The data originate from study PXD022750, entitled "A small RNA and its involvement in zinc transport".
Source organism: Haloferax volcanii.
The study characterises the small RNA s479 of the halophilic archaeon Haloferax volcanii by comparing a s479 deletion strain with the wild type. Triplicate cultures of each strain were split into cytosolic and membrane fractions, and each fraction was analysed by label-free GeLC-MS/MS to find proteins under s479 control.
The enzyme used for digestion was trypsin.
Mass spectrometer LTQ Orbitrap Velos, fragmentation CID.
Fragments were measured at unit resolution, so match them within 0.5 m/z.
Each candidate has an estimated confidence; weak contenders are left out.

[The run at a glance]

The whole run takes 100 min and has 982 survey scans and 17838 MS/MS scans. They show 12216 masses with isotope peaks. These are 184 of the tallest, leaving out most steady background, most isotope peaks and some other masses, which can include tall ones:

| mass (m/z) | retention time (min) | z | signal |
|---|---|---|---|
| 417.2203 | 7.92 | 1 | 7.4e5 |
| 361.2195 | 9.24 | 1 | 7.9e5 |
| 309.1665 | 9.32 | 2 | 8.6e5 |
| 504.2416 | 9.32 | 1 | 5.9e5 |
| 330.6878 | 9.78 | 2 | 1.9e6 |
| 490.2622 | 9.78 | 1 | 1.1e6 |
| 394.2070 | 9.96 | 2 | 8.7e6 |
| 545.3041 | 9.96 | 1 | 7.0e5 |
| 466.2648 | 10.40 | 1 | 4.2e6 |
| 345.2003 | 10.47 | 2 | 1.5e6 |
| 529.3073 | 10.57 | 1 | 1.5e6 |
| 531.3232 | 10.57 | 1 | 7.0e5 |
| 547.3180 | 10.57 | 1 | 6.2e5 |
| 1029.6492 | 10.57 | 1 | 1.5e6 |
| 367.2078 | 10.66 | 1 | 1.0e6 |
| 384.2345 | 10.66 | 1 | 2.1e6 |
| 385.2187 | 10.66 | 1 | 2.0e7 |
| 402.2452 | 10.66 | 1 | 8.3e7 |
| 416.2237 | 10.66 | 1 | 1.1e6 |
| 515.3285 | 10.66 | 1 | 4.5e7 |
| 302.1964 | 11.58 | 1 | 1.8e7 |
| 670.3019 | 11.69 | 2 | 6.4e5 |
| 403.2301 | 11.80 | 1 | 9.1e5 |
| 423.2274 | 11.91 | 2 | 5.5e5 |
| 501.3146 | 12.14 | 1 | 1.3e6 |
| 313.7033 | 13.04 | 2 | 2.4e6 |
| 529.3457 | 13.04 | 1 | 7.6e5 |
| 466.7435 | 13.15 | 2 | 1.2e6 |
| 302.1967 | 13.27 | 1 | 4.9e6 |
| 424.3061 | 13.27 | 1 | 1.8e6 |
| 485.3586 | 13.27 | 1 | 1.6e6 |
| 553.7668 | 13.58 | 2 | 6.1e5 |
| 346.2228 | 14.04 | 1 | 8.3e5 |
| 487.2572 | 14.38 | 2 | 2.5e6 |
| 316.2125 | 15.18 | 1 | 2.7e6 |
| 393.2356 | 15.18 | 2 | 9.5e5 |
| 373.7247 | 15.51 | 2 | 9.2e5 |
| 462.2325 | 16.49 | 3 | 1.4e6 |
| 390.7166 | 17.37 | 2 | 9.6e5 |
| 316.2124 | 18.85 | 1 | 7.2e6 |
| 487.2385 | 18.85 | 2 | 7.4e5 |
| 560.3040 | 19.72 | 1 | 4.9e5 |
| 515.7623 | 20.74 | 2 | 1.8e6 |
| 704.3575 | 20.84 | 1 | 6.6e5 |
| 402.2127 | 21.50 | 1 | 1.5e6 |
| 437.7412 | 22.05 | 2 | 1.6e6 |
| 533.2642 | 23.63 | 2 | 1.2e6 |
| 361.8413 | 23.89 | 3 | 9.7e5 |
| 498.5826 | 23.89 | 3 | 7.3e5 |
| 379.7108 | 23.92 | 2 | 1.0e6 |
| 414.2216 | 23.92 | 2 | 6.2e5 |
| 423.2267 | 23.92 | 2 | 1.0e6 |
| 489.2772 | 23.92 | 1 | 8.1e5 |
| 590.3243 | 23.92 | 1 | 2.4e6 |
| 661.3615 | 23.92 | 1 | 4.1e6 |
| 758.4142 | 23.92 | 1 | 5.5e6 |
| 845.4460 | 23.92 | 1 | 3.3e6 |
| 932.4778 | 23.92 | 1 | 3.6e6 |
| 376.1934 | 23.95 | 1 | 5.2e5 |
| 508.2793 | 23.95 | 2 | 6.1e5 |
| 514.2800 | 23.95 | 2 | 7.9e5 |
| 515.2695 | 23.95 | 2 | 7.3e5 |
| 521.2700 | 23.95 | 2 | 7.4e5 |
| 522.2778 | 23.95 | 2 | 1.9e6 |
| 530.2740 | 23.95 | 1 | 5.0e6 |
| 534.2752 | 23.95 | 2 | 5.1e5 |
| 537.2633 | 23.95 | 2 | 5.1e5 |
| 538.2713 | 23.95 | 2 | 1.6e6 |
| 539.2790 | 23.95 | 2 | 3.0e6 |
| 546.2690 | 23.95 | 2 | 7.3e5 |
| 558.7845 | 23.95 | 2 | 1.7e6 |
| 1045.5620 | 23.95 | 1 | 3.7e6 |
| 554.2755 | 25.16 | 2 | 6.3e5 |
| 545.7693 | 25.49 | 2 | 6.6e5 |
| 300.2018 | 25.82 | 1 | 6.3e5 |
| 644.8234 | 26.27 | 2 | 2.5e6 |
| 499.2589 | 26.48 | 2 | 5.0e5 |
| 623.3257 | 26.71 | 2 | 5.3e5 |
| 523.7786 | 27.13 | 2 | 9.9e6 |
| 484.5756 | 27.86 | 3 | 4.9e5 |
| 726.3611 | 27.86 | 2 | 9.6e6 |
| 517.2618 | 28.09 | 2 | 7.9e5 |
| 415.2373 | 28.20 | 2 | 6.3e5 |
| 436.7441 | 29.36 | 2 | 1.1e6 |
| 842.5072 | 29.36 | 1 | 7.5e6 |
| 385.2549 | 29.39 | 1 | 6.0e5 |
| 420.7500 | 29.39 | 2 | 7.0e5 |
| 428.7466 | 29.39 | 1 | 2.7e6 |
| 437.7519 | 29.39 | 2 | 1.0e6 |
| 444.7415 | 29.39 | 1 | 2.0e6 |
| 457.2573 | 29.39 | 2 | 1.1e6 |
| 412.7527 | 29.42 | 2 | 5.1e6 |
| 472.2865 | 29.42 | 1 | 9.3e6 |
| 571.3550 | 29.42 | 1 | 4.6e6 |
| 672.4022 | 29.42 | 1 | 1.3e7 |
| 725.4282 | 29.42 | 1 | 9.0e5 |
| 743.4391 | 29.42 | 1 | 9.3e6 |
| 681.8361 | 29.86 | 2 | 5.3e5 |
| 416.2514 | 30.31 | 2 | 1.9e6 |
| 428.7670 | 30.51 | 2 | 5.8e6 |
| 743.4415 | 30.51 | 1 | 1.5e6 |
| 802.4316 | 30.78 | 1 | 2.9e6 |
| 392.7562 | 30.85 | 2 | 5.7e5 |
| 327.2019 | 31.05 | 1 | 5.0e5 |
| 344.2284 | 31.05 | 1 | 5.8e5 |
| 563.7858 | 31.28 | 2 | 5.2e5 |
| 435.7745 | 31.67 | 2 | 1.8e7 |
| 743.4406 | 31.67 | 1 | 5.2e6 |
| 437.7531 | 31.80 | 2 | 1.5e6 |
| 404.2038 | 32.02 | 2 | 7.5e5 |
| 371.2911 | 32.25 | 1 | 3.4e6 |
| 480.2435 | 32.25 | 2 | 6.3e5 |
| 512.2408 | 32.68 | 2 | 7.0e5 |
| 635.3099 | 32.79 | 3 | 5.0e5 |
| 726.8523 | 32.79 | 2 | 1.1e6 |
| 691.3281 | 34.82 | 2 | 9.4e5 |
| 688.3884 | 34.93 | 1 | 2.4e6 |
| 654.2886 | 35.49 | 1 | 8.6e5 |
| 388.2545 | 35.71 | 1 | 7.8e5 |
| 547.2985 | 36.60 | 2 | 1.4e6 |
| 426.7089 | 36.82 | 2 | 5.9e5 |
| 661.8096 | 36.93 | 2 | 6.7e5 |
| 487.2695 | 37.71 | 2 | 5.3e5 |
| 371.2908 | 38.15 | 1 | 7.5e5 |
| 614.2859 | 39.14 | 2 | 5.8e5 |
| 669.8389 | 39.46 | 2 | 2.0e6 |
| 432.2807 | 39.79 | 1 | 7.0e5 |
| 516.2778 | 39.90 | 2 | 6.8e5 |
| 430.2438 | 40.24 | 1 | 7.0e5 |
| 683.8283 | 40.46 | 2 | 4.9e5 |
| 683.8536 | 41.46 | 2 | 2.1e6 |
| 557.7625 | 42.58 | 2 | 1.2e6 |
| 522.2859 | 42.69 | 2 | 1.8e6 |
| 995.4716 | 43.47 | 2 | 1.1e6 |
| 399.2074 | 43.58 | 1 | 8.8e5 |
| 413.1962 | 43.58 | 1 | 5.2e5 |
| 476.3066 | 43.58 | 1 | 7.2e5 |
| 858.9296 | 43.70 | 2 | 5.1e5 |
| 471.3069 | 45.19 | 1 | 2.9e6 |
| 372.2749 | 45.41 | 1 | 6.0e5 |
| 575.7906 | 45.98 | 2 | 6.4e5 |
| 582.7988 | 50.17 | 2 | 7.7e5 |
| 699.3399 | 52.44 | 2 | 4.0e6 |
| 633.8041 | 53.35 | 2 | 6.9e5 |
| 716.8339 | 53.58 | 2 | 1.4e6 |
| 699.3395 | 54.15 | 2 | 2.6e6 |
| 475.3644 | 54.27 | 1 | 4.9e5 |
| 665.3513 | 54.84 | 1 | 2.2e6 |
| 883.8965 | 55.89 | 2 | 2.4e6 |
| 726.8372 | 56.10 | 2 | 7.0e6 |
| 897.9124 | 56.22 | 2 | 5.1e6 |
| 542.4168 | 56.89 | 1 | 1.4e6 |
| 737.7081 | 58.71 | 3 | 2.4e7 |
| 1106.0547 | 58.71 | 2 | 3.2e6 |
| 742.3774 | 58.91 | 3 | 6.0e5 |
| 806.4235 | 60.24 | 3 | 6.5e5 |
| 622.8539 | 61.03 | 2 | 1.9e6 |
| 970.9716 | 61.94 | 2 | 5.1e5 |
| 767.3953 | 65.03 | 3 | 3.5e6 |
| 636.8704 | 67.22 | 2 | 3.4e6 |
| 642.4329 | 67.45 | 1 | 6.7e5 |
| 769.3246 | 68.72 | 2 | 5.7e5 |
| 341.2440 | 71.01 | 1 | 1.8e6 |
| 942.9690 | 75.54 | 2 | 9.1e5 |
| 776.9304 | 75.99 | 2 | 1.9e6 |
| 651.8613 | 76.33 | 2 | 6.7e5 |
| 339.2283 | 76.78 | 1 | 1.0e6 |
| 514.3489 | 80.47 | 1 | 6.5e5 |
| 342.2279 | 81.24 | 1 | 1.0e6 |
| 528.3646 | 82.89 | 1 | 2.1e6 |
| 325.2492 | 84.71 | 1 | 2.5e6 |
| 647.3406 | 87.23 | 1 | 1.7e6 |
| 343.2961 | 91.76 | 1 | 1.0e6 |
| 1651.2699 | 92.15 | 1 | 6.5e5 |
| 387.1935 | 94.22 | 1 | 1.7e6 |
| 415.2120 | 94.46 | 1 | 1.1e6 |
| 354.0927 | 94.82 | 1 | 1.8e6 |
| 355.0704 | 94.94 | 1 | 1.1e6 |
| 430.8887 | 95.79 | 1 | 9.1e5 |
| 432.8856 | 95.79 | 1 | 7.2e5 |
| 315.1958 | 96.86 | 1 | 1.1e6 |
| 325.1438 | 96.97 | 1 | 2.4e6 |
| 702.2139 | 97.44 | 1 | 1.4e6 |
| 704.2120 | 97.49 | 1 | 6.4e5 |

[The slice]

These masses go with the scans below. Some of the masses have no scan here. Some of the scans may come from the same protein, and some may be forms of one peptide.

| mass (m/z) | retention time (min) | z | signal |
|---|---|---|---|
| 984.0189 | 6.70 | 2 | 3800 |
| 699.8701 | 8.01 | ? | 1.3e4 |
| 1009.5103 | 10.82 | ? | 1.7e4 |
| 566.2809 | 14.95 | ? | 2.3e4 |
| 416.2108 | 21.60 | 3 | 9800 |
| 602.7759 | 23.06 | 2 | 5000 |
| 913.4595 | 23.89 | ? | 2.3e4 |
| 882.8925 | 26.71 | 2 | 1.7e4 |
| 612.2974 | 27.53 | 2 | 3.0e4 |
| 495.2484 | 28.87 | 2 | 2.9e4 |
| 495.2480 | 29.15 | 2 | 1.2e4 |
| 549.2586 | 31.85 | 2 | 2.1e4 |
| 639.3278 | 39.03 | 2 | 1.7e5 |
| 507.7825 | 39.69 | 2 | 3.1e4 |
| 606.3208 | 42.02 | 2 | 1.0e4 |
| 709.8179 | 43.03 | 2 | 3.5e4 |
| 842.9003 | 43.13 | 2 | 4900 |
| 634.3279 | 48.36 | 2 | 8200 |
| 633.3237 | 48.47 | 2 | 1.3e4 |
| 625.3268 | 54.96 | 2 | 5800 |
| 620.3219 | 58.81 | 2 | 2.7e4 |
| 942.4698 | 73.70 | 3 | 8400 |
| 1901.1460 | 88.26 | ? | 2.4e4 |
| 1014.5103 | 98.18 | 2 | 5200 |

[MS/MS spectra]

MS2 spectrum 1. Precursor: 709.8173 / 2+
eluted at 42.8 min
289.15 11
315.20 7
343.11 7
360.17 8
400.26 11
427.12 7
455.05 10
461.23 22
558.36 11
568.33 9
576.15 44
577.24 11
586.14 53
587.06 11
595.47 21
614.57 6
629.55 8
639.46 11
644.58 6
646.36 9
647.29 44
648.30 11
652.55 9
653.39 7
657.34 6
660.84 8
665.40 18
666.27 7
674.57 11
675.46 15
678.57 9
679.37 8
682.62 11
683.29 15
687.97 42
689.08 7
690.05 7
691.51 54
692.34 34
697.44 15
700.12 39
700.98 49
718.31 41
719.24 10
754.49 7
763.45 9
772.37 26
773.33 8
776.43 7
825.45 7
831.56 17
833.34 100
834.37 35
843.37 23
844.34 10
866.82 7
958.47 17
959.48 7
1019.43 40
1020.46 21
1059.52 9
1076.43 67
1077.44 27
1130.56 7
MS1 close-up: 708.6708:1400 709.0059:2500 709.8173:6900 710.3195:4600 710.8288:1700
Peak annotations: y2 +NR at 289.15; y3 +A at 360.17; y4 +T at 461.23; y5 +D at 576.15; y6 +A at 647.29; y7 +A at 718.31; y8 +D at 833.34; y9 +W at 1019.43; y10 +G at 1076.43; y11(2+) +L at 595.47; b5 at 400.26; b6 +W at 586.14; b8 +DA at 772.37; b9 +A at 843.37; b10 +D at 958.47; b12 +TA at 1130.56; b6-H2O at 568.33; b7-H2O at 683.29; b9-H2O at 825.45; a4 at 315.20; b11 or y10-NH3 at 1059.52; prec-H2O(2+) at 700.98; y5 M+1 at 577.24; b6 M+1 at 587.06; y6 M+1 at 648.30; y7 M+1 at 719.24; b8 M+1 at 773.33; y8 M+1 at 834.37; b9 M+1 at 844.34; b10 M+1 at 959.48; y9 M+1 at 1020.46; y10 M+1 at 1077.44
Match: GGDLGWDAADTANR
Reliability: 0.99
Source protein: Phosphoglycolate phosphatase (JK351_09195, A0A8T5CY24)

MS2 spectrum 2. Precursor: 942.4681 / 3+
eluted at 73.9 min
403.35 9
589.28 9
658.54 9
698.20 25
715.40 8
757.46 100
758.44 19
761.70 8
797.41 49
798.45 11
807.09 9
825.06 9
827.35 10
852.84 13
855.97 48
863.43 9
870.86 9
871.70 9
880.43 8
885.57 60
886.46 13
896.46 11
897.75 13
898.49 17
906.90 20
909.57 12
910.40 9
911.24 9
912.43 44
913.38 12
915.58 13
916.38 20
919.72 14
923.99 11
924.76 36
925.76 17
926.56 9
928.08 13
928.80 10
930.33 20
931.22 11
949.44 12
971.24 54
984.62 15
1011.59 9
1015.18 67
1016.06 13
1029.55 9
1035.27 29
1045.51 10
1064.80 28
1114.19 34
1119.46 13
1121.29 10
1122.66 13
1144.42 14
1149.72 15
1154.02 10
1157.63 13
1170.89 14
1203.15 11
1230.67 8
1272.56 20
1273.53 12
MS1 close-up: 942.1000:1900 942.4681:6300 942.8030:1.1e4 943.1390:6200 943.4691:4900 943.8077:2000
Peak annotations: y3 +DLR at 403.35; y5 +SV at 589.28; y7 +PA at 757.46; y8 +Q at 885.57; y9 +V at 984.62; y18(2+) at 1015.18; y19(2+) +V at 1064.80; y20(2+) +V at 1114.19; y21(2+) +L at 1170.89; b7 at 698.20; b8 +V at 797.41; b9 +D at 912.43; b11 +PI at 1122.66; b18(2+) at 971.24; b19(2+) +Q at 1035.27; y7 M+1 at 758.44; b8 M+1 at 798.45; y8 M+1 at 886.46; b9 M+1 at 913.38
Match: LAEGDLVVDPIDDVDM(+15.99)QVQPASVDLR
Reliability: 0.90
Source protein: dCTP deaminase (dcd, A0A6C0US29)

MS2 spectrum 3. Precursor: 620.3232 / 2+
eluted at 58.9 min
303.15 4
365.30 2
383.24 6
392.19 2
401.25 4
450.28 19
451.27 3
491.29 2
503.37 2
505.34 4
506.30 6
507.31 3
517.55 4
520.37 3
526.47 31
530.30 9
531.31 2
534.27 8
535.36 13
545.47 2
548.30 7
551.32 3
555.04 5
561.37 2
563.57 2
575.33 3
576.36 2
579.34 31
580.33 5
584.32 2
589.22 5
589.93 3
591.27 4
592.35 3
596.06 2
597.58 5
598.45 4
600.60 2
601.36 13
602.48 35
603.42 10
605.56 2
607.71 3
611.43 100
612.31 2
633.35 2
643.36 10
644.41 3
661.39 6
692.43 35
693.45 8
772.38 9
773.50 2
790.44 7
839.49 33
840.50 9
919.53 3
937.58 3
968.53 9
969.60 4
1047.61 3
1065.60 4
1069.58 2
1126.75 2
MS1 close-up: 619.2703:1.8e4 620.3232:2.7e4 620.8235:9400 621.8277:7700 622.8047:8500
Peak annotations: y2 +QR at 303.15; y3 +F at 450.28; y4 +E at 579.34; y5 +L at 692.43; y6 +F at 839.49; y7 +E at 968.53; y8 +T at 1069.58; y8(2+) at 535.36; b4 at 401.25; b5 +F at 548.30; b6 +L at 661.39; b7 +E at 790.44; b8 +F at 937.58; b9 +Q at 1065.60; y4-H2O at 561.37; y8-H2O(2+) at 526.47; b4-H2O at 383.24; b5-H2O at 530.30; b6-H2O at 643.36; b7-H2O at 772.38; b8-H2O at 919.53; b9-H2O at 1047.61; a6 at 633.35; prec-H2O(2+) at 611.43; y3 M+1 at 451.27; b5-H2O M+1 at 531.31; y4 M+1 at 580.33; b6-H2O M+1 at 644.41; y5 M+1 at 693.45; b7-H2O M+1 at 773.50; y6 M+1 at 840.50; y7 M+1 at 969.60
Match: LGTEFLEFQR
Reliability: 0.99
Source protein: dCTP deaminase (dcd, A0A6C0US29)

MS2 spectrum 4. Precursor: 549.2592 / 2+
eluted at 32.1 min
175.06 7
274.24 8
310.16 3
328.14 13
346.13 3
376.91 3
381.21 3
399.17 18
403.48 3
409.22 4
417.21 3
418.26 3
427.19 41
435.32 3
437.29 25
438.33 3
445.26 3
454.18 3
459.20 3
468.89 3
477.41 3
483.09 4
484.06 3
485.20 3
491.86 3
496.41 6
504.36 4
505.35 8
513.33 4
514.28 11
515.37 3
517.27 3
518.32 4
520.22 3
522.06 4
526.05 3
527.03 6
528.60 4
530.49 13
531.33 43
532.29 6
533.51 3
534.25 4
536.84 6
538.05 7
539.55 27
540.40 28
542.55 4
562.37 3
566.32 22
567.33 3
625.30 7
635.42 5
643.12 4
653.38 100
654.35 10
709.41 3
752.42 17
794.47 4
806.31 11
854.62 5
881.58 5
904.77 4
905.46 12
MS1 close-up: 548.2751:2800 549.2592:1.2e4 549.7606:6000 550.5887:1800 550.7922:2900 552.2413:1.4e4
Peak annotations: y2 +VR at 274.24; y3 +Y at 437.29; y4 +E at 566.32; y5 +S at 653.38; y6 +V at 752.42; b3 +ESE at 346.13; b4 +V at 445.26; b5 +S at 532.29; y5-H2O at 635.42; b3-H2O at 328.14; b4-H2O at 427.19; b5-H2O at 514.28; b7-H2O at 806.31; b8-H2O at 905.46; a4 at 417.21; prec-H2O(2+) at 540.40; y3 M+1 at 438.33; b5-H2O M+1 at 515.37; y4 M+1 at 567.33; y5 M+1 at 654.35
Match: ESEVSEYVR
Reliability: 0.99
Source protein: dCTP deaminase (dcd, A0A6C0US29)

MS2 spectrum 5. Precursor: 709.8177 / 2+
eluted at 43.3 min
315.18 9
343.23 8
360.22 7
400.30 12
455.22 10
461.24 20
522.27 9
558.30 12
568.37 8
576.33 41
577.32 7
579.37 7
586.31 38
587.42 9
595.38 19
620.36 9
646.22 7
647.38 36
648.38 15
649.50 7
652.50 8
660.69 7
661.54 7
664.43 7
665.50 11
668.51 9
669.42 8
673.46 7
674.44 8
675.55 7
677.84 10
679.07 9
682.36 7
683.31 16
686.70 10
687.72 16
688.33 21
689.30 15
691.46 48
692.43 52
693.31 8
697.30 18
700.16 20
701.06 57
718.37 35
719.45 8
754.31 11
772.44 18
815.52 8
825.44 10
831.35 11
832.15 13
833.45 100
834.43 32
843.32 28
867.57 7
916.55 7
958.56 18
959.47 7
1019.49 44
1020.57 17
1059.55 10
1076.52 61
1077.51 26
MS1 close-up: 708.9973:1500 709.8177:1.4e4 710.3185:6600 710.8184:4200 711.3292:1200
Same precursor as scan 1 and at about the same time. The peaks in common include that scan's y4, y5, y6, y7, y8, y9, y10 and y11(2+).
Peak annotations: y3 +ANR at 360.22; y4 +T at 461.24; y5 +D at 576.33; y6 +A at 647.38; y7 +A at 718.37; y8 +D at 833.45; y9 +W at 1019.49; y10 +G at 1076.52; y11(2+) +L at 595.38; b5 at 400.30; b6 +W at 586.31; b8 +DA at 772.44; b9 +A at 843.32; b10 +D at 958.56; b11 +T at 1059.55; b6-H2O at 568.37; b7-H2O at 683.31; b8-H2O at 754.31; b9-H2O at 825.44; a4 at 315.18; a6 or y5-H2O at 558.30; prec-H2O(2+) at 701.06; y5 M+1 at 577.32; b6 M+1 at 587.42; y6 M+1 at 648.38; y7 M+1 at 719.45; y8 M+1 at 834.43; b10 M+1 at 959.47; y9 M+1 at 1020.57; y10 M+1 at 1077.51
Match: GGDLGWDAADTANR
Reliability: 0.99
Source protein: Phosphoglycolate phosphatase (JK351_09195, A0A8T5CY24)

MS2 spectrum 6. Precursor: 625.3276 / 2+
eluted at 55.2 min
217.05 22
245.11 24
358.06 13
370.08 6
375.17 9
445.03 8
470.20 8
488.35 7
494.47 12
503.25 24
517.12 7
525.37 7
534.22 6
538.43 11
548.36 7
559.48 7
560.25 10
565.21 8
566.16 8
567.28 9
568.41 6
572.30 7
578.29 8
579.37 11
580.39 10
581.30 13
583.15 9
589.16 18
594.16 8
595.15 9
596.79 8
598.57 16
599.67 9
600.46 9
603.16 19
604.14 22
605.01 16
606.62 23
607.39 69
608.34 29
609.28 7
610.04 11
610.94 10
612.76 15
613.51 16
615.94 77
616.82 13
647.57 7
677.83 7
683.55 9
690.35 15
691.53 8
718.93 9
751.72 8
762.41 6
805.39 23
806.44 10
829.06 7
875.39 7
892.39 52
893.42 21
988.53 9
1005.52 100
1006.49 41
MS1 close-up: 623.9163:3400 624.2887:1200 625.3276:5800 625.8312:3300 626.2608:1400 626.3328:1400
Peak annotations: y3 +LSR at 375.17; y4 +I at 488.35; y6 +SD at 690.35; y7 +D at 805.39; y8 +S at 892.39; y9 +L at 1005.52; y9(2+) at 503.25; b2 +MI at 245.11; b5 +LSD at 560.25; b7 +SD at 762.41; b9 +IL at 988.53; y4-H2O at 470.20; a2 at 217.05; prec-H2O(2+) at 615.94; y6 M+1 at 691.53; y7 M+1 at 806.44; y8 M+1 at 893.42; y9 M+1 at 1006.49
Match: MILSDSDILSR
Reliability: 0.99
Source protein: dCTP deaminase (dcd, A0A6C0US29)

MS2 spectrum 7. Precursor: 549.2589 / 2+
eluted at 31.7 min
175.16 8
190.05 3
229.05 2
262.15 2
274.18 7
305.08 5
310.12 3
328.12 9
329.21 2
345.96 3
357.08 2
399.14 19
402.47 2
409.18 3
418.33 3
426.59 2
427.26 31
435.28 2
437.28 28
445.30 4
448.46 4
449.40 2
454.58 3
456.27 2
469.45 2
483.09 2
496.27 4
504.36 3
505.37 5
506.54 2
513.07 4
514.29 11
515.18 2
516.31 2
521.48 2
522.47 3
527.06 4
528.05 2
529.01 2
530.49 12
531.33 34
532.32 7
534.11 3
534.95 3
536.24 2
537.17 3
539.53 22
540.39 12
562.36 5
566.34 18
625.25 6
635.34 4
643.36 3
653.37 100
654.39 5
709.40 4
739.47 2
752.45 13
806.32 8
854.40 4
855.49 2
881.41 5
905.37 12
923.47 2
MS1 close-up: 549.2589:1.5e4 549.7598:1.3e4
The same precursor as scan 4 and at about the same time. Recurring here: that scan's b4, y2, y3, y4, y5 and y6.
Peak annotations: y1 +R at 175.16; y2 +V at 274.18; y3 +Y at 437.28; y4 +E at 566.34; y5 +S at 653.37; y6 +V at 752.45; y7 +E at 881.41; b4 at 445.30; b8 at 923.47; y5-H2O at 635.34; b3-H2O at 328.12; b4-H2O at 427.26; b5-H2O at 514.29; b6-H2O at 643.36; b7-H2O at 806.32; b8-H2O at 905.37; b5-H2O M+1 at 515.18; y5 M+1 at 654.39
Match: ESEVSEYVR
Reliability: 0.99
Source protein: dCTP deaminase (dcd, A0A6C0US29)

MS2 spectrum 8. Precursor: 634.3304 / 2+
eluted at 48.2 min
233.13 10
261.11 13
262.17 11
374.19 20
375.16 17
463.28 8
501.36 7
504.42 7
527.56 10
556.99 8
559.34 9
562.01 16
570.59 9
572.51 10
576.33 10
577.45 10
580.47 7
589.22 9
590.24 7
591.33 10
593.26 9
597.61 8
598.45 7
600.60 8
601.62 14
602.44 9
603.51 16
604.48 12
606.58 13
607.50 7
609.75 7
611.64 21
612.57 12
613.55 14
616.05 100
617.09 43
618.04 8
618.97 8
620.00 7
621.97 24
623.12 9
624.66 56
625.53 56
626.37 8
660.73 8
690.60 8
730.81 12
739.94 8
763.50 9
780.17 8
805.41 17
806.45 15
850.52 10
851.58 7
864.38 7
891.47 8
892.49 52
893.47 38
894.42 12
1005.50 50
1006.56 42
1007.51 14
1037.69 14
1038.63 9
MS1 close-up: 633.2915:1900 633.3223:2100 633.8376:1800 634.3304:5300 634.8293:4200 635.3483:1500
Peak annotations: y2 +SR at 262.17; y7 at 805.41; y8 +S at 892.49; y9 +L at 1005.50; b2 +M(+15.99)I at 261.11; b3 +L at 374.19; b5 +SD at 576.33; b8 +SDI at 891.47; a2 at 233.13; prec-H2O(2+) at 624.66; y8 M+1 at 893.47
Match: M(+15.99)ILSDSDILSR picked at isotope +2
Reliability: 0.99
Source protein: dCTP deaminase (dcd, A0A6C0US29)

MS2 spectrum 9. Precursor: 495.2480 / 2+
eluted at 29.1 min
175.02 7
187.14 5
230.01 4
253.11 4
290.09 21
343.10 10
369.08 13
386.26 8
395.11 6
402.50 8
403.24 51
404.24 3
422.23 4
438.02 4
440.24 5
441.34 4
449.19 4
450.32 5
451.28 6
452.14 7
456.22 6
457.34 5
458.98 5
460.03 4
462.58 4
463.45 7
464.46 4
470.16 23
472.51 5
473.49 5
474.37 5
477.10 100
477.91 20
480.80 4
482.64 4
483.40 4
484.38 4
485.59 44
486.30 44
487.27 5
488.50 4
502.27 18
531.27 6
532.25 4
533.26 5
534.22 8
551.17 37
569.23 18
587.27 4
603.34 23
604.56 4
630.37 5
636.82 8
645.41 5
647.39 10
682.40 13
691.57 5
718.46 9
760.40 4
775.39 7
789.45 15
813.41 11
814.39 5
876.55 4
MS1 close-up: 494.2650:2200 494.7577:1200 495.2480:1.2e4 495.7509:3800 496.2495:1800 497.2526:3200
Peak annotations: y1 +R at 175.02; y2 +D at 290.09; y3 +L at 403.24; y4 +V at 502.27; y5 +T at 603.34; y6 +D at 718.46; y7 +A at 789.45; b6 at 587.27; b4-H2O at 369.08; b5-H2O at 470.16; b6-H2O at 569.23; b7-H2O at 682.40; prec-H2O(2+) at 486.30; y3 M+1 at 404.24
Match: EAADTVLDR
Reliability: 0.99
Source protein: Phosphoglycolate phosphatase (JK351_09195, A0A8T5CY24)

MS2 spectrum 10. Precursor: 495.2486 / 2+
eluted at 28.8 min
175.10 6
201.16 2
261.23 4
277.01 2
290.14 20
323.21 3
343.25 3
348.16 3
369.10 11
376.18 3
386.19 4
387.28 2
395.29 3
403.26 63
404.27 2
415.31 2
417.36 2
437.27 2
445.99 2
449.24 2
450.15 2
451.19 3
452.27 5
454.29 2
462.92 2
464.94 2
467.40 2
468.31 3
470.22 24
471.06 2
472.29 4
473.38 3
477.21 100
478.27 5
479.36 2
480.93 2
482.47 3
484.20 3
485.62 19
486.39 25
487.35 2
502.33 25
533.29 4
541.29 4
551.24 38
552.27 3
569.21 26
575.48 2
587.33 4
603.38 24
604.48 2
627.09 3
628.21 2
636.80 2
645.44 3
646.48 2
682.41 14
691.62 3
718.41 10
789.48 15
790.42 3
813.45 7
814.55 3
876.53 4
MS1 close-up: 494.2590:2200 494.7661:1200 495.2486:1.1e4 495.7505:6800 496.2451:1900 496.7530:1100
Same precursor as scan 9 and at about the same time. Shared peaks include that scan's b6, y1, y2, y3, y4, y5, y6 and y7.
Peak annotations: y1 +R at 175.10; y2 +D at 290.14; y3 +L at 403.26; y4 +V at 502.33; y5 +T at 603.38; y6 +D at 718.41; y7 +A at 789.48; b2 +EA at 201.16; b6 at 587.33; b4-H2O at 369.10; b5-H2O at 470.22; b6-H2O at 569.21; b7-H2O at 682.41; prec-H2O(2+) at 486.39; y3 M+1 at 404.27; b5-H2O M+1 at 471.06; y5 M+1 at 604.48; y7 M+1 at 790.42
Match: EAADTVLDR
Reliability: 0.99
Source protein: Phosphoglycolate phosphatase (JK351_09195, A0A8T5CY24)

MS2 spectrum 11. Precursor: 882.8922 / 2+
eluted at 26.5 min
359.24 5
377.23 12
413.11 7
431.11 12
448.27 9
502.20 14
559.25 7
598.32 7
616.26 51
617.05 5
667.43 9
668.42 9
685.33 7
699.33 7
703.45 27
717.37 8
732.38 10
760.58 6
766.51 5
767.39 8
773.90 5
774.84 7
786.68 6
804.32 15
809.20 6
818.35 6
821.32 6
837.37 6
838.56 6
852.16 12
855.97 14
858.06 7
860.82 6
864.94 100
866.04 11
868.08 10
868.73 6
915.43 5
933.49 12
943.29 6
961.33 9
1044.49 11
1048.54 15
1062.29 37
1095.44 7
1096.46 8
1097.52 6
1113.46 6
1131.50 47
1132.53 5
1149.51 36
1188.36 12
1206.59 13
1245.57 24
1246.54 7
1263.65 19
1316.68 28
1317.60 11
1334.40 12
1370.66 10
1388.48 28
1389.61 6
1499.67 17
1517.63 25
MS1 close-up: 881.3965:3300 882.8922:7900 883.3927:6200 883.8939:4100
Peak annotations: y3 +ETK at 377.23; y4 +A at 448.27; y7 +SPA at 703.45; y8 +T at 804.32; y9 +E at 933.49; y10 +D at 1048.54; y11 +T at 1149.51; y12 +G at 1206.59; y13 +G at 1263.65; y14 +A at 1334.40; y15(2+) +E at 732.38; y17(2+) +AT at 818.35; b4 at 431.11; b5 +A at 502.20; b6 +G at 559.25; b8 +GT at 717.37; b10 +DE at 961.33; b11 +T at 1062.29; b15 at 1388.48; b16 +E at 1517.63; y3-H2O at 359.24; y7-H2O at 685.33; y9-H2O at 915.43; y13-H2O at 1245.57; y14-H2O at 1316.68; b4-H2O at 413.11; b8-H2O at 699.33; b10-H2O at 943.29; b11-H2O at 1044.49; b12-H2O at 1131.50; b15-H2O at 1370.66; b16-H2O at 1499.67; b7 or y6 at 616.26; b15 M+1 at 1389.61
Match: (+42.01)-SATEAGGTDETSPAAETK
Reliability: 0.99
Source protein: ABC transporter permease (JK351_15420, A0A8T5D3Z3)

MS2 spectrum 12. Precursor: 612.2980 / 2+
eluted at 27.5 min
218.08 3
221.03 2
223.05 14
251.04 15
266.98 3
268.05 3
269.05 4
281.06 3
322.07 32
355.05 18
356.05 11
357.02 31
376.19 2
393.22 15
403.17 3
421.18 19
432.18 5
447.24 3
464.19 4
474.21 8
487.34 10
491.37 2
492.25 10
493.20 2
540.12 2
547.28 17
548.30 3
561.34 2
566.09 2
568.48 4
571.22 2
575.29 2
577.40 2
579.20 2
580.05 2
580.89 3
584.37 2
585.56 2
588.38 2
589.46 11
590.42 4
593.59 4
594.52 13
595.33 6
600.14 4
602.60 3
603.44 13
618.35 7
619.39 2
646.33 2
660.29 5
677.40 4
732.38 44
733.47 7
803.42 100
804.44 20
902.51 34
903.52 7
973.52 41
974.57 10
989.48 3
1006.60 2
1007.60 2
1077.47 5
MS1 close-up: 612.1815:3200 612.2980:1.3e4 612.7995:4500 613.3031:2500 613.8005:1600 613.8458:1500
Peak annotations: y2 +AK at 218.08; y4 +DV at 432.18; y5 +D at 547.28; y6 +A at 618.35; y7 +N at 732.38; y8 +A at 803.42; y9 +V at 902.51; y10 +A at 973.52; y10(2+) at 487.34; b2 +SY at 251.04; b3 +A at 322.07; b4 +V at 421.18; b5 +A at 492.25; b7 +NA at 677.40; b11 at 1077.47; b4-H2O at 403.17; b5-H2O at 474.21; b6-H2O at 588.38; b7-NH3 at 660.29; b10-NH3 at 989.48; a2 at 223.05; a4 at 393.22; a5 at 464.19; prec-H2O(2+) at 603.44; b5 M+1 at 493.20; y5 M+1 at 548.30; y6 M+1 at 619.39; y7 M+1 at 733.47; y8 M+1 at 804.44; y9 M+1 at 903.52; y10 M+1 at 974.57
Match: SYAVANADDVAK
Reliability: 0.99
Source protein: Phosphoglycolate phosphatase (JK351_09195, A0A8T5CY24)

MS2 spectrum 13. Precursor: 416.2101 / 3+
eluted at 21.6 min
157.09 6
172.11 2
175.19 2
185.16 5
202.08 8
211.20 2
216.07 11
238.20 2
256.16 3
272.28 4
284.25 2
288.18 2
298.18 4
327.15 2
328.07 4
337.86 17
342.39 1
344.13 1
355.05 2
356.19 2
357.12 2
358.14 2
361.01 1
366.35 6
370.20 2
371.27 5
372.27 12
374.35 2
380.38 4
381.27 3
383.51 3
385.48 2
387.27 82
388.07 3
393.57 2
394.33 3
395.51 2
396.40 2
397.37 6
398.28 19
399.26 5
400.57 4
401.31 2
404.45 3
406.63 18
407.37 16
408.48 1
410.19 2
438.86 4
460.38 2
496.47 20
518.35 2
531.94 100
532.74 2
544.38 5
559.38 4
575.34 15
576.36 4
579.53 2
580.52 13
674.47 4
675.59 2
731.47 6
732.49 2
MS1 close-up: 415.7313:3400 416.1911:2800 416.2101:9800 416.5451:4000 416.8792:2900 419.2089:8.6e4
Peak annotations: y1 +R at 175.19; y4 +GVE at 460.38; y7(2+) +RPY at 438.86; y8(2+) +D at 496.47; y9(2+) +A at 531.94; y10(2+) +P at 580.52; y10(3+) at 387.27; b2 +SP at 185.16; b3 +A at 256.16; b4 +D at 371.27
Match: SPADRPYGVER
Reliability: 0.99
Source protein: dCTP deaminase (dcd, A0A6C0US29)

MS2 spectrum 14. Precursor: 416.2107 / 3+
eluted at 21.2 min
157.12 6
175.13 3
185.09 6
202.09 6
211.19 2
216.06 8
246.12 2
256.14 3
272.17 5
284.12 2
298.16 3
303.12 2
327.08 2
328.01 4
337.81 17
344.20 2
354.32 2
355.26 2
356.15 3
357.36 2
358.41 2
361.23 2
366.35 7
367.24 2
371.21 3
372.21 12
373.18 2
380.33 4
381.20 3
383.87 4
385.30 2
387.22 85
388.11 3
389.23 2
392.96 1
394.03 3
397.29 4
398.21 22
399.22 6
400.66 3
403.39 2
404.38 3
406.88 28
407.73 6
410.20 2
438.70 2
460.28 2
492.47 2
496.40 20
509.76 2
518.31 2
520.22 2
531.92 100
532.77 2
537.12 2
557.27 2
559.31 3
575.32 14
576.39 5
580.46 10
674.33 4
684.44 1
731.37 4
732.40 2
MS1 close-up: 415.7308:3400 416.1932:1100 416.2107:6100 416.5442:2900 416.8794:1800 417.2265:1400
The same precursor as scan 13 and at about the same time. The peaks in common include scan 13's b3, b4, y1, y7(2+), y8(2+), y9(2+), y10(2+) and y10(3+).
Peak annotations: y1 +R at 175.13; y7(2+) at 438.70; y8(2+) +D at 496.40; y9(2+) +A at 531.92; y10(2+) +P at 580.46; y10(3+) at 387.22; b2 +SP at 185.09; b3 +A at 256.14; b4 +D at 371.21
Match: SPADRPYGVER
Reliability: 0.99
Source protein: dCTP deaminase (dcd, A0A6C0US29)

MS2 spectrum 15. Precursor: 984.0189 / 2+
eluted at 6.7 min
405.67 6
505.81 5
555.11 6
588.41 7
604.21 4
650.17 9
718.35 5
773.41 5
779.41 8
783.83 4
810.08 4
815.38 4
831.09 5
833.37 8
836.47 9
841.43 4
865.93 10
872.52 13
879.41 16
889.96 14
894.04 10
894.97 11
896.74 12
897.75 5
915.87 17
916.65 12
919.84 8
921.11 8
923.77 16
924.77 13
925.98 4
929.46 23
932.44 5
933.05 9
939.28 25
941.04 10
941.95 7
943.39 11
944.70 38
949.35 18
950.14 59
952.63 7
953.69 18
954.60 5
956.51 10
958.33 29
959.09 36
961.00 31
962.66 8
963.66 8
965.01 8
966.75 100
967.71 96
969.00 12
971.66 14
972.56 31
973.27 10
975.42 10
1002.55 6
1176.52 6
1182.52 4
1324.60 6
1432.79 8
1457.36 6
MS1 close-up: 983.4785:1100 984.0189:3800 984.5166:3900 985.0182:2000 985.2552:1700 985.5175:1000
Peak annotations: none made
Match: unidentified

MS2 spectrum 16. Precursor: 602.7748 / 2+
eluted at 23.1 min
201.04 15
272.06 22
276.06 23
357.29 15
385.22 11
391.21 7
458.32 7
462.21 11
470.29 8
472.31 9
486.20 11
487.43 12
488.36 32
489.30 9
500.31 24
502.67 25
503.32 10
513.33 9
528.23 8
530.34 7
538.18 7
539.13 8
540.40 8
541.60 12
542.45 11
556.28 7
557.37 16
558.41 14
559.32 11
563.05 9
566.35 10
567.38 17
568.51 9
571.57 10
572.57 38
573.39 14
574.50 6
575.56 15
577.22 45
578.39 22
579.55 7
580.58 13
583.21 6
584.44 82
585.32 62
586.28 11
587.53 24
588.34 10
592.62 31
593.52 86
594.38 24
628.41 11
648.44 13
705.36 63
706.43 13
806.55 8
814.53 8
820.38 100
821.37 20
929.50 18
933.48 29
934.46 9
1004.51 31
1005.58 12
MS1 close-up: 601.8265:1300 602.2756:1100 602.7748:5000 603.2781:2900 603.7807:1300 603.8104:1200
Peak annotations: y2 +TR at 276.06; y3 +D at 391.21; y4 +A at 462.21; y5 +D at 577.22; y6 +A at 648.44; y7 +G at 705.36; y8 +D at 820.38; y9 +L at 933.48; y10 +A at 1004.51; y11(2+) +E at 567.38; b2 +AE at 201.04; b3 +A at 272.06; b4 +L at 385.22; b5 +D at 500.31; b6 +G at 557.37; b7 +A at 628.41; b9 +DA at 814.53; b10 +D at 929.50; y9-H2O(2+) at 458.32; b6-H2O at 539.13; a4 at 357.29; a5 at 472.31; prec-H2O(2+) at 593.52; y5 M+1 at 578.39; y7 M+1 at 706.43; y8 M+1 at 821.37; y9 M+1 at 934.46; y10 M+1 at 1005.58
Match: AEALDGADADTR
Reliability: 0.99
Source protein: O-methyltransferase (FQA18_03810, A0A6C0UXE6)

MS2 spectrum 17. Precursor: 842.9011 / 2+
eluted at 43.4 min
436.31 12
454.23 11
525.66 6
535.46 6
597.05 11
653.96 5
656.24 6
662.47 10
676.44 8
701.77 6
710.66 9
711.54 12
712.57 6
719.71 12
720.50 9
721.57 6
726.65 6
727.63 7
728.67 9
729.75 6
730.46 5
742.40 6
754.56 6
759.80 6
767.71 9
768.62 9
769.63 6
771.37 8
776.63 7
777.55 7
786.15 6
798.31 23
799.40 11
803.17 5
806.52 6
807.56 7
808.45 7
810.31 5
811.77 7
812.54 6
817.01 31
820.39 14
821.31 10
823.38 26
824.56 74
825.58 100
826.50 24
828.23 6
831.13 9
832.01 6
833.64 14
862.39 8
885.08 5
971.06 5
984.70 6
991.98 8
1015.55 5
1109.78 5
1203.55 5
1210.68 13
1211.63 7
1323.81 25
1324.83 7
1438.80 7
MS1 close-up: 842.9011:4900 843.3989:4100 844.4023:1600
Peak annotations: none made
Match: unidentified

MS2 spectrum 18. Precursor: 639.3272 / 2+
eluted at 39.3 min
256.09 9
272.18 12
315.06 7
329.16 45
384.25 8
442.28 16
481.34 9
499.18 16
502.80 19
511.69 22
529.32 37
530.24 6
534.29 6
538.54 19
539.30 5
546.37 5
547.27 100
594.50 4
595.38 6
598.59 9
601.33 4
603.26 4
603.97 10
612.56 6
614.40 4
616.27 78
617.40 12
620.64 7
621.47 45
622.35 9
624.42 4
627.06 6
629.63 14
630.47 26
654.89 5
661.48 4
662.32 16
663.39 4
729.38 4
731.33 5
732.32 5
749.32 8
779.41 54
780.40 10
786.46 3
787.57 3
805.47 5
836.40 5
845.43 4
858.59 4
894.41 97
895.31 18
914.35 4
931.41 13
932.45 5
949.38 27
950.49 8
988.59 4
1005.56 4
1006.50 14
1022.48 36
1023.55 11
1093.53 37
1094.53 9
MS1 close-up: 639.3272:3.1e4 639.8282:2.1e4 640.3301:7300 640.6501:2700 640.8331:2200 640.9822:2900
Peak annotations: y2 +PR at 272.18; y3 +G at 329.16; y4 +L at 442.28; y5 +S at 529.32; y6 +S at 616.27; y7 +Y at 779.41; y8 +D at 894.41; y9 +Q at 1022.48; y9(2+) at 511.69; y10 +A at 1093.53; y10(2+) at 547.27; y11(2+) +L at 603.97; b3 +ALA at 256.09; b4 +Q at 384.25; b5 +D at 499.18; b6 +Y at 662.32; b7 +S at 749.32; b8 +S at 836.40; b9 +L at 949.38; b10 +G at 1006.50; y9-NH3 at 1005.56; y9-H2O(2+) at 502.80; b5-H2O at 481.34; b7-H2O at 731.33; b9-H2O at 931.41; b10-H2O at 988.59; prec-H2O(2+) at 630.47; y5 M+1 at 530.24; y6 M+1 at 617.40; b6 M+1 at 663.39; y7 M+1 at 780.40; y8 M+1 at 895.31; b9 M+1 at 950.49; y9 M+1 at 1023.55; y10 M+1 at 1094.53
Match: ALAQDYSSLGPR
Reliability: 0.99
Source protein: Phosphate transporter (FQA18_13595, A0A6C0UP13)

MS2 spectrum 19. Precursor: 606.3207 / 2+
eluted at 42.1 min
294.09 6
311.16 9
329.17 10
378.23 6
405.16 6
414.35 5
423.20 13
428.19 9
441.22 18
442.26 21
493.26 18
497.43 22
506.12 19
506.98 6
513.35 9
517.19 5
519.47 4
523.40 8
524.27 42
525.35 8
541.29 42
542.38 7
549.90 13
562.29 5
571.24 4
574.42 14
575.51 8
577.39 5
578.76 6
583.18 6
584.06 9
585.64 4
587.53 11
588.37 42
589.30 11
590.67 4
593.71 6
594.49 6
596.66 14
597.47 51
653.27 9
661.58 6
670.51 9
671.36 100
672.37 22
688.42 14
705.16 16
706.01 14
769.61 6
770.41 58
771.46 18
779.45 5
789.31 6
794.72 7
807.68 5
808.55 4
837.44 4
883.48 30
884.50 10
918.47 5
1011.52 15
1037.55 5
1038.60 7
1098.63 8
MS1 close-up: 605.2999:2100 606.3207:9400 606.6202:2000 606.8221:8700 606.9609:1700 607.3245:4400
Peak annotations: y2 +M(+15.99)K at 294.09; y3 +E at 423.20; y4 +T at 524.27; y5 +F at 671.36; y6 +V at 770.41; y7 +L at 883.48; y8 +Q at 1011.52; y9 +S at 1098.63; y9(2+) at 549.90; b3 +ISQ at 329.17; b4 +L at 442.26; b5 +V at 541.29; b6 +F at 688.42; b8 +TE at 918.47; y3-H2O at 405.16; y5-H2O at 653.27; y8-H2O(2+) at 497.43; b3-H2O at 311.16; b5-H2O at 523.40; a4 at 414.35; a5 at 513.35; a9 at 1037.55; prec-H2O(2+) at 597.47; y4 M+1 at 525.35; b5 M+1 at 542.38; y5 M+1 at 672.37; y7 M+1 at 884.50
Match: ISQLVFTEM(+15.99)K
Reliability: 0.99
Source protein: dCTP deaminase (dcd, A0A6C0US29)

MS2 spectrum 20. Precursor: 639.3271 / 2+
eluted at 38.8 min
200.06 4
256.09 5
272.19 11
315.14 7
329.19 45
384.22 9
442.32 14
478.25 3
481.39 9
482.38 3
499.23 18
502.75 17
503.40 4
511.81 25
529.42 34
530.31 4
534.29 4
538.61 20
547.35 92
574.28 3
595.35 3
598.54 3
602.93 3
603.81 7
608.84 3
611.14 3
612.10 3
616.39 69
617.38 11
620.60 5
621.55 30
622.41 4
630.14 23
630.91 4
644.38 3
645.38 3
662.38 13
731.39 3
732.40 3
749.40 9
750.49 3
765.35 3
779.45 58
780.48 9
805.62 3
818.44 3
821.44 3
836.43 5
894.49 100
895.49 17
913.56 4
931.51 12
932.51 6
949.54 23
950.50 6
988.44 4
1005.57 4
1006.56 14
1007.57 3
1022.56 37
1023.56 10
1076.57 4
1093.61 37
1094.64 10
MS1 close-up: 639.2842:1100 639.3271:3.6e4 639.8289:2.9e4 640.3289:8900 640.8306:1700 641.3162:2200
Same precursor as scan 18 and at about the same time. Recurring here: scan 18's y6, y7, y8, y9, y9(2+), y10, y10(2+) and y11(2+).
Peak annotations: y2 +PR at 272.19; y3 +G at 329.19; y4 +L at 442.32; y5 +S at 529.42; y6 +S at 616.39; y7 +Y at 779.45; y8 +D at 894.49; y9 +Q at 1022.56; y9(2+) at 511.81; y10 +A at 1093.61; y10(2+) at 547.35; y11(2+) +L at 603.81; b3 +ALA at 256.09; b4 +Q at 384.22; b5 +D at 499.23; b6 +Y at 662.38; b7 +S at 749.40; b8 +S at 836.43; b9 +L at 949.54; b10 +G at 1006.56; y9-NH3 at 1005.57; y9-H2O(2+) at 502.75; y10-NH3 at 1076.57; b5-H2O at 481.39; b6-H2O at 644.38; b7-H2O at 731.39; b7-NH3 at 732.40; b8-H2O at 818.44; b9-H2O at 931.51; b10-H2O at 988.44; prec-H2O(2+) at 630.14; y5 M+1 at 530.31; y6 M+1 at 617.38; b7 M+1 at 750.49; y7 M+1 at 780.48; y8 M+1 at 895.49; b9 M+1 at 950.50; b10 M+1 at 1007.57; y9 M+1 at 1023.56; y10 M+1 at 1094.64
Match: ALAQDYSSLGPR
Reliability: 0.99
Source protein: Phosphate transporter (FQA18_13595, A0A6C0UP13)

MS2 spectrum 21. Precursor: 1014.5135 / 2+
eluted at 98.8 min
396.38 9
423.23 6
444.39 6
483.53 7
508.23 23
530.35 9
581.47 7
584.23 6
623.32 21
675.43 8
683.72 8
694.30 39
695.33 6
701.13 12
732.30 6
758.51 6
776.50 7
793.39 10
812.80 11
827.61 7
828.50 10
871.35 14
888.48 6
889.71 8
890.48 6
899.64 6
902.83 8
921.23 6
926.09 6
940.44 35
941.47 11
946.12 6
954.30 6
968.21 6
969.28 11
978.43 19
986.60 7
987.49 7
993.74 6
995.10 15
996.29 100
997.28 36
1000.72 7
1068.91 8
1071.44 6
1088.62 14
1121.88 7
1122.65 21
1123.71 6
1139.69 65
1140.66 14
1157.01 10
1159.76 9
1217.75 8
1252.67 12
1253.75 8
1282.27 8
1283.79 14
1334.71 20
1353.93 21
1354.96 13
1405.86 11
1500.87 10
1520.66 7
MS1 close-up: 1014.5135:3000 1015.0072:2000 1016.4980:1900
Peak annotations: y4 at 508.23; y5 +D at 623.32; y6 +A at 694.30; y7 +V at 793.39; y8 +F at 940.44; y10 +QA at 1139.69; y11 +I at 1252.67; y12 +T at 1353.93; y13 +F at 1500.87; b6 at 675.43; b7 +T at 776.50; b8 +I at 889.71; b10 +QA at 1088.62; b12 +FV at 1334.71; b13 +A at 1405.86; b14 +D at 1520.66; y10-NH3 at 1122.65; b7-H2O at 758.51; b8-H2O at 871.35; b9-NH3 at 1000.72; b10-NH3 at 1071.44; b11-H2O at 1217.75; y6 M+1 at 695.33; y8 M+1 at 941.47; y10-NH3 M+1 at 1123.71; y10 M+1 at 1140.66; y11 M+1 at 1253.75; y12 M+1 at 1354.96
Match: LVGEEFTIQAFVADGEFR
Reliability: 0.90
Source protein: Phosphoribosylamine--glycine ligase (purD, A0A558GD08)

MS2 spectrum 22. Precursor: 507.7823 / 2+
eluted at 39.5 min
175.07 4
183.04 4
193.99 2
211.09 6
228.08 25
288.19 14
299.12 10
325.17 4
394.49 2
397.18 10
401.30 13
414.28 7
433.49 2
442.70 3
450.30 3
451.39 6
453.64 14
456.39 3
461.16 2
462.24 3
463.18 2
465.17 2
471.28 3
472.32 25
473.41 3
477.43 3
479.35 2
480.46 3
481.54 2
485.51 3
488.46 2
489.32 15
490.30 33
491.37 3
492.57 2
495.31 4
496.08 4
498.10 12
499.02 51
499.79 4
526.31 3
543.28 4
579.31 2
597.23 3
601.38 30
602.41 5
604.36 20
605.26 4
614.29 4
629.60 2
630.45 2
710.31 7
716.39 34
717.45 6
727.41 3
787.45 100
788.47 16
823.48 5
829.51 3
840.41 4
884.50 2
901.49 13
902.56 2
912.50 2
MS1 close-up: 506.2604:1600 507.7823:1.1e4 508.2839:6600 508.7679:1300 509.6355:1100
Peak annotations: y1 +R at 175.07; y2 +L at 288.19; y3 +L at 401.30; y4 +A at 472.32; y5 +E at 601.38; y6 +D at 716.39; y7 +A at 787.45; y8 +N at 901.49; b2 +LN at 228.08; b3 +A at 299.12; b4 +D at 414.28; b5 +E at 543.28; b6 +A at 614.29; b7 +L at 727.41; b8 +L at 840.41; y8-NH3 at 884.50; b2-NH3 at 211.09; b4-NH3 at 397.18; b5-NH3 at 526.31; b6-NH3 at 597.23; b7-NH3 at 710.31; b8-NH3 at 823.48; prec-H2O(2+) at 499.02; y4 M+1 at 473.41; y5 M+1 at 602.41; y6 M+1 at 717.45; y7 M+1 at 788.47; y8 M+1 at 902.56
Match: LNADEALLR
Reliability: 0.99
Source protein: Phosphoglycolate phosphatase (JK351_09195, A0A8T5CY24)

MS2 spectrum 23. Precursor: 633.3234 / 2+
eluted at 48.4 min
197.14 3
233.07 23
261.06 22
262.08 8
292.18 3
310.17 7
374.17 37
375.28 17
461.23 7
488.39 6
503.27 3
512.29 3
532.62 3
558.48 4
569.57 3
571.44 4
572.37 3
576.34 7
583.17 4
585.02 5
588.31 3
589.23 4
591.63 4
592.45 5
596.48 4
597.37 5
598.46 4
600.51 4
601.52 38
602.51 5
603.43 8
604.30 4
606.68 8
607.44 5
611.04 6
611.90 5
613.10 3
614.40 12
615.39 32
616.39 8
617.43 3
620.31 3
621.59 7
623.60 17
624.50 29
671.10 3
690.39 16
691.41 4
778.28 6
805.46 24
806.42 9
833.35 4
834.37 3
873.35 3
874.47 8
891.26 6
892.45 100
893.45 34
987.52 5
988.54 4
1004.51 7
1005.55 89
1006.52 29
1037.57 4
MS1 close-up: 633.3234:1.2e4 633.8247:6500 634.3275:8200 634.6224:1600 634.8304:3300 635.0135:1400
Against scan 6, this peptide measures about 15.99 Da heavier. Shared peaks include scan 6's y3, y4, y6, y7, y8 and y9. Shifted by that mass: scan 6's b2 to 261.06, b5 to 576.34, b7 to 778.28, b9 to 1004.51.
Peak annotations: y3 +LSR at 375.28; y4 +I at 488.39; y5 +D at 603.43; y6 +S at 690.39; y7 +D at 805.46; y8 +S at 892.45; y9 +L at 1005.55; b2 +M(+15.99)I at 261.06; b3 +L at 374.17; b4 +S at 461.23; b5 +D at 576.34; b7 +SD at 778.28; b9 +IL at 1004.51; y8-H2O at 874.47; b8-H2O at 873.35; a2 at 233.07; prec-H2O(2+) at 624.50; y5 M+1 at 604.30; y6 M+1 at 691.41; y7 M+1 at 806.42; y8 M+1 at 893.45; y9 M+1 at 1006.52
Match: M(+15.99)ILSDSDILSR
Reliability: 0.99
Source protein: dCTP deaminase (dcd, A0A6C0US29)

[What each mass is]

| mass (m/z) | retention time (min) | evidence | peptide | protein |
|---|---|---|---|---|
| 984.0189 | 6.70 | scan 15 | no label | - |
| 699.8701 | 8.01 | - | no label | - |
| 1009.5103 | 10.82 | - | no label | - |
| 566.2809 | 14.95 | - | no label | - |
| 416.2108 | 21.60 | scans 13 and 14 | SPADRPYGVER | dcd |
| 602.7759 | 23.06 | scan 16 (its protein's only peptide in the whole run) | AEALDGADADTR | O-methyltransferase (A0A6C0UXE6) (rests on one peptide) |
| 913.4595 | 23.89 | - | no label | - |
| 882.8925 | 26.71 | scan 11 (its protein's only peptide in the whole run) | (+42.01)-SATEAGGTDETSPAAETK | ABC transporter permease (A0A8T5D3Z3) (rests on one peptide) |
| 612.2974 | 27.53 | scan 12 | SYAVANADDVAK | Phosphoglycolate phosphatase (A0A8T5CY24) |
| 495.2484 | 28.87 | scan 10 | EAADTVLDR | Phosphoglycolate phosphatase (A0A8T5CY24) |
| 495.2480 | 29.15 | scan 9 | EAADTVLDR | Phosphoglycolate phosphatase (A0A8T5CY24) |
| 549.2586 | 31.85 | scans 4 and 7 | ESEVSEYVR | dcd |
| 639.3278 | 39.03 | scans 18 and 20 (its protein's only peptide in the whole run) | ALAQDYSSLGPR | Phosphate transporter (A0A6C0UP13) (rests on one peptide) |
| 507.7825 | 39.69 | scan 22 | LNADEALLR | Phosphoglycolate phosphatase (A0A8T5CY24) |
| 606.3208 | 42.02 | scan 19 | ISQLVFTEM(+15.99)K | dcd |
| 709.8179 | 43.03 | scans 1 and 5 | GGDLGWDAADTANR | Phosphoglycolate phosphatase (A0A8T5CY24) |
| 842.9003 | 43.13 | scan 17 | no label | - |
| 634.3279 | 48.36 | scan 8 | M(+15.99)ILSDSDILSR picked at isotope +2 | dcd |
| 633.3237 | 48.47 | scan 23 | M(+15.99)ILSDSDILSR | dcd |
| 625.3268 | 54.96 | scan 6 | MILSDSDILSR | dcd |
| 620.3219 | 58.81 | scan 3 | LGTEFLEFQR | dcd |
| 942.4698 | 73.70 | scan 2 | LAEGDLVVDPIDDVDM(+15.99)QVQPASVDLR | dcd |
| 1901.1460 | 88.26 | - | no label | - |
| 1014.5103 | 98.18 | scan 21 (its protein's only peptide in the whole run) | LVGEEFTIQAFVADGEFR | purD (rests on one peptide) |

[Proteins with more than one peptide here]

- Scans 1, 5, 9, 10, 12 and 22: 4 peptides of Phosphoglycolate phosphatase (JK351_09195, A0A8T5CY24). These scans cover residues 93-106, 116-124 and 187-207 of its 226 residues.
- Scans 2, 3, 4, 6, 7, 8, 13, 14, 19 and 23: 6 peptides of dCTP deaminase (dcd, A0A6C0US29). These scans cover residues 1-47, 58-66 and 150-170 of its 195 residues.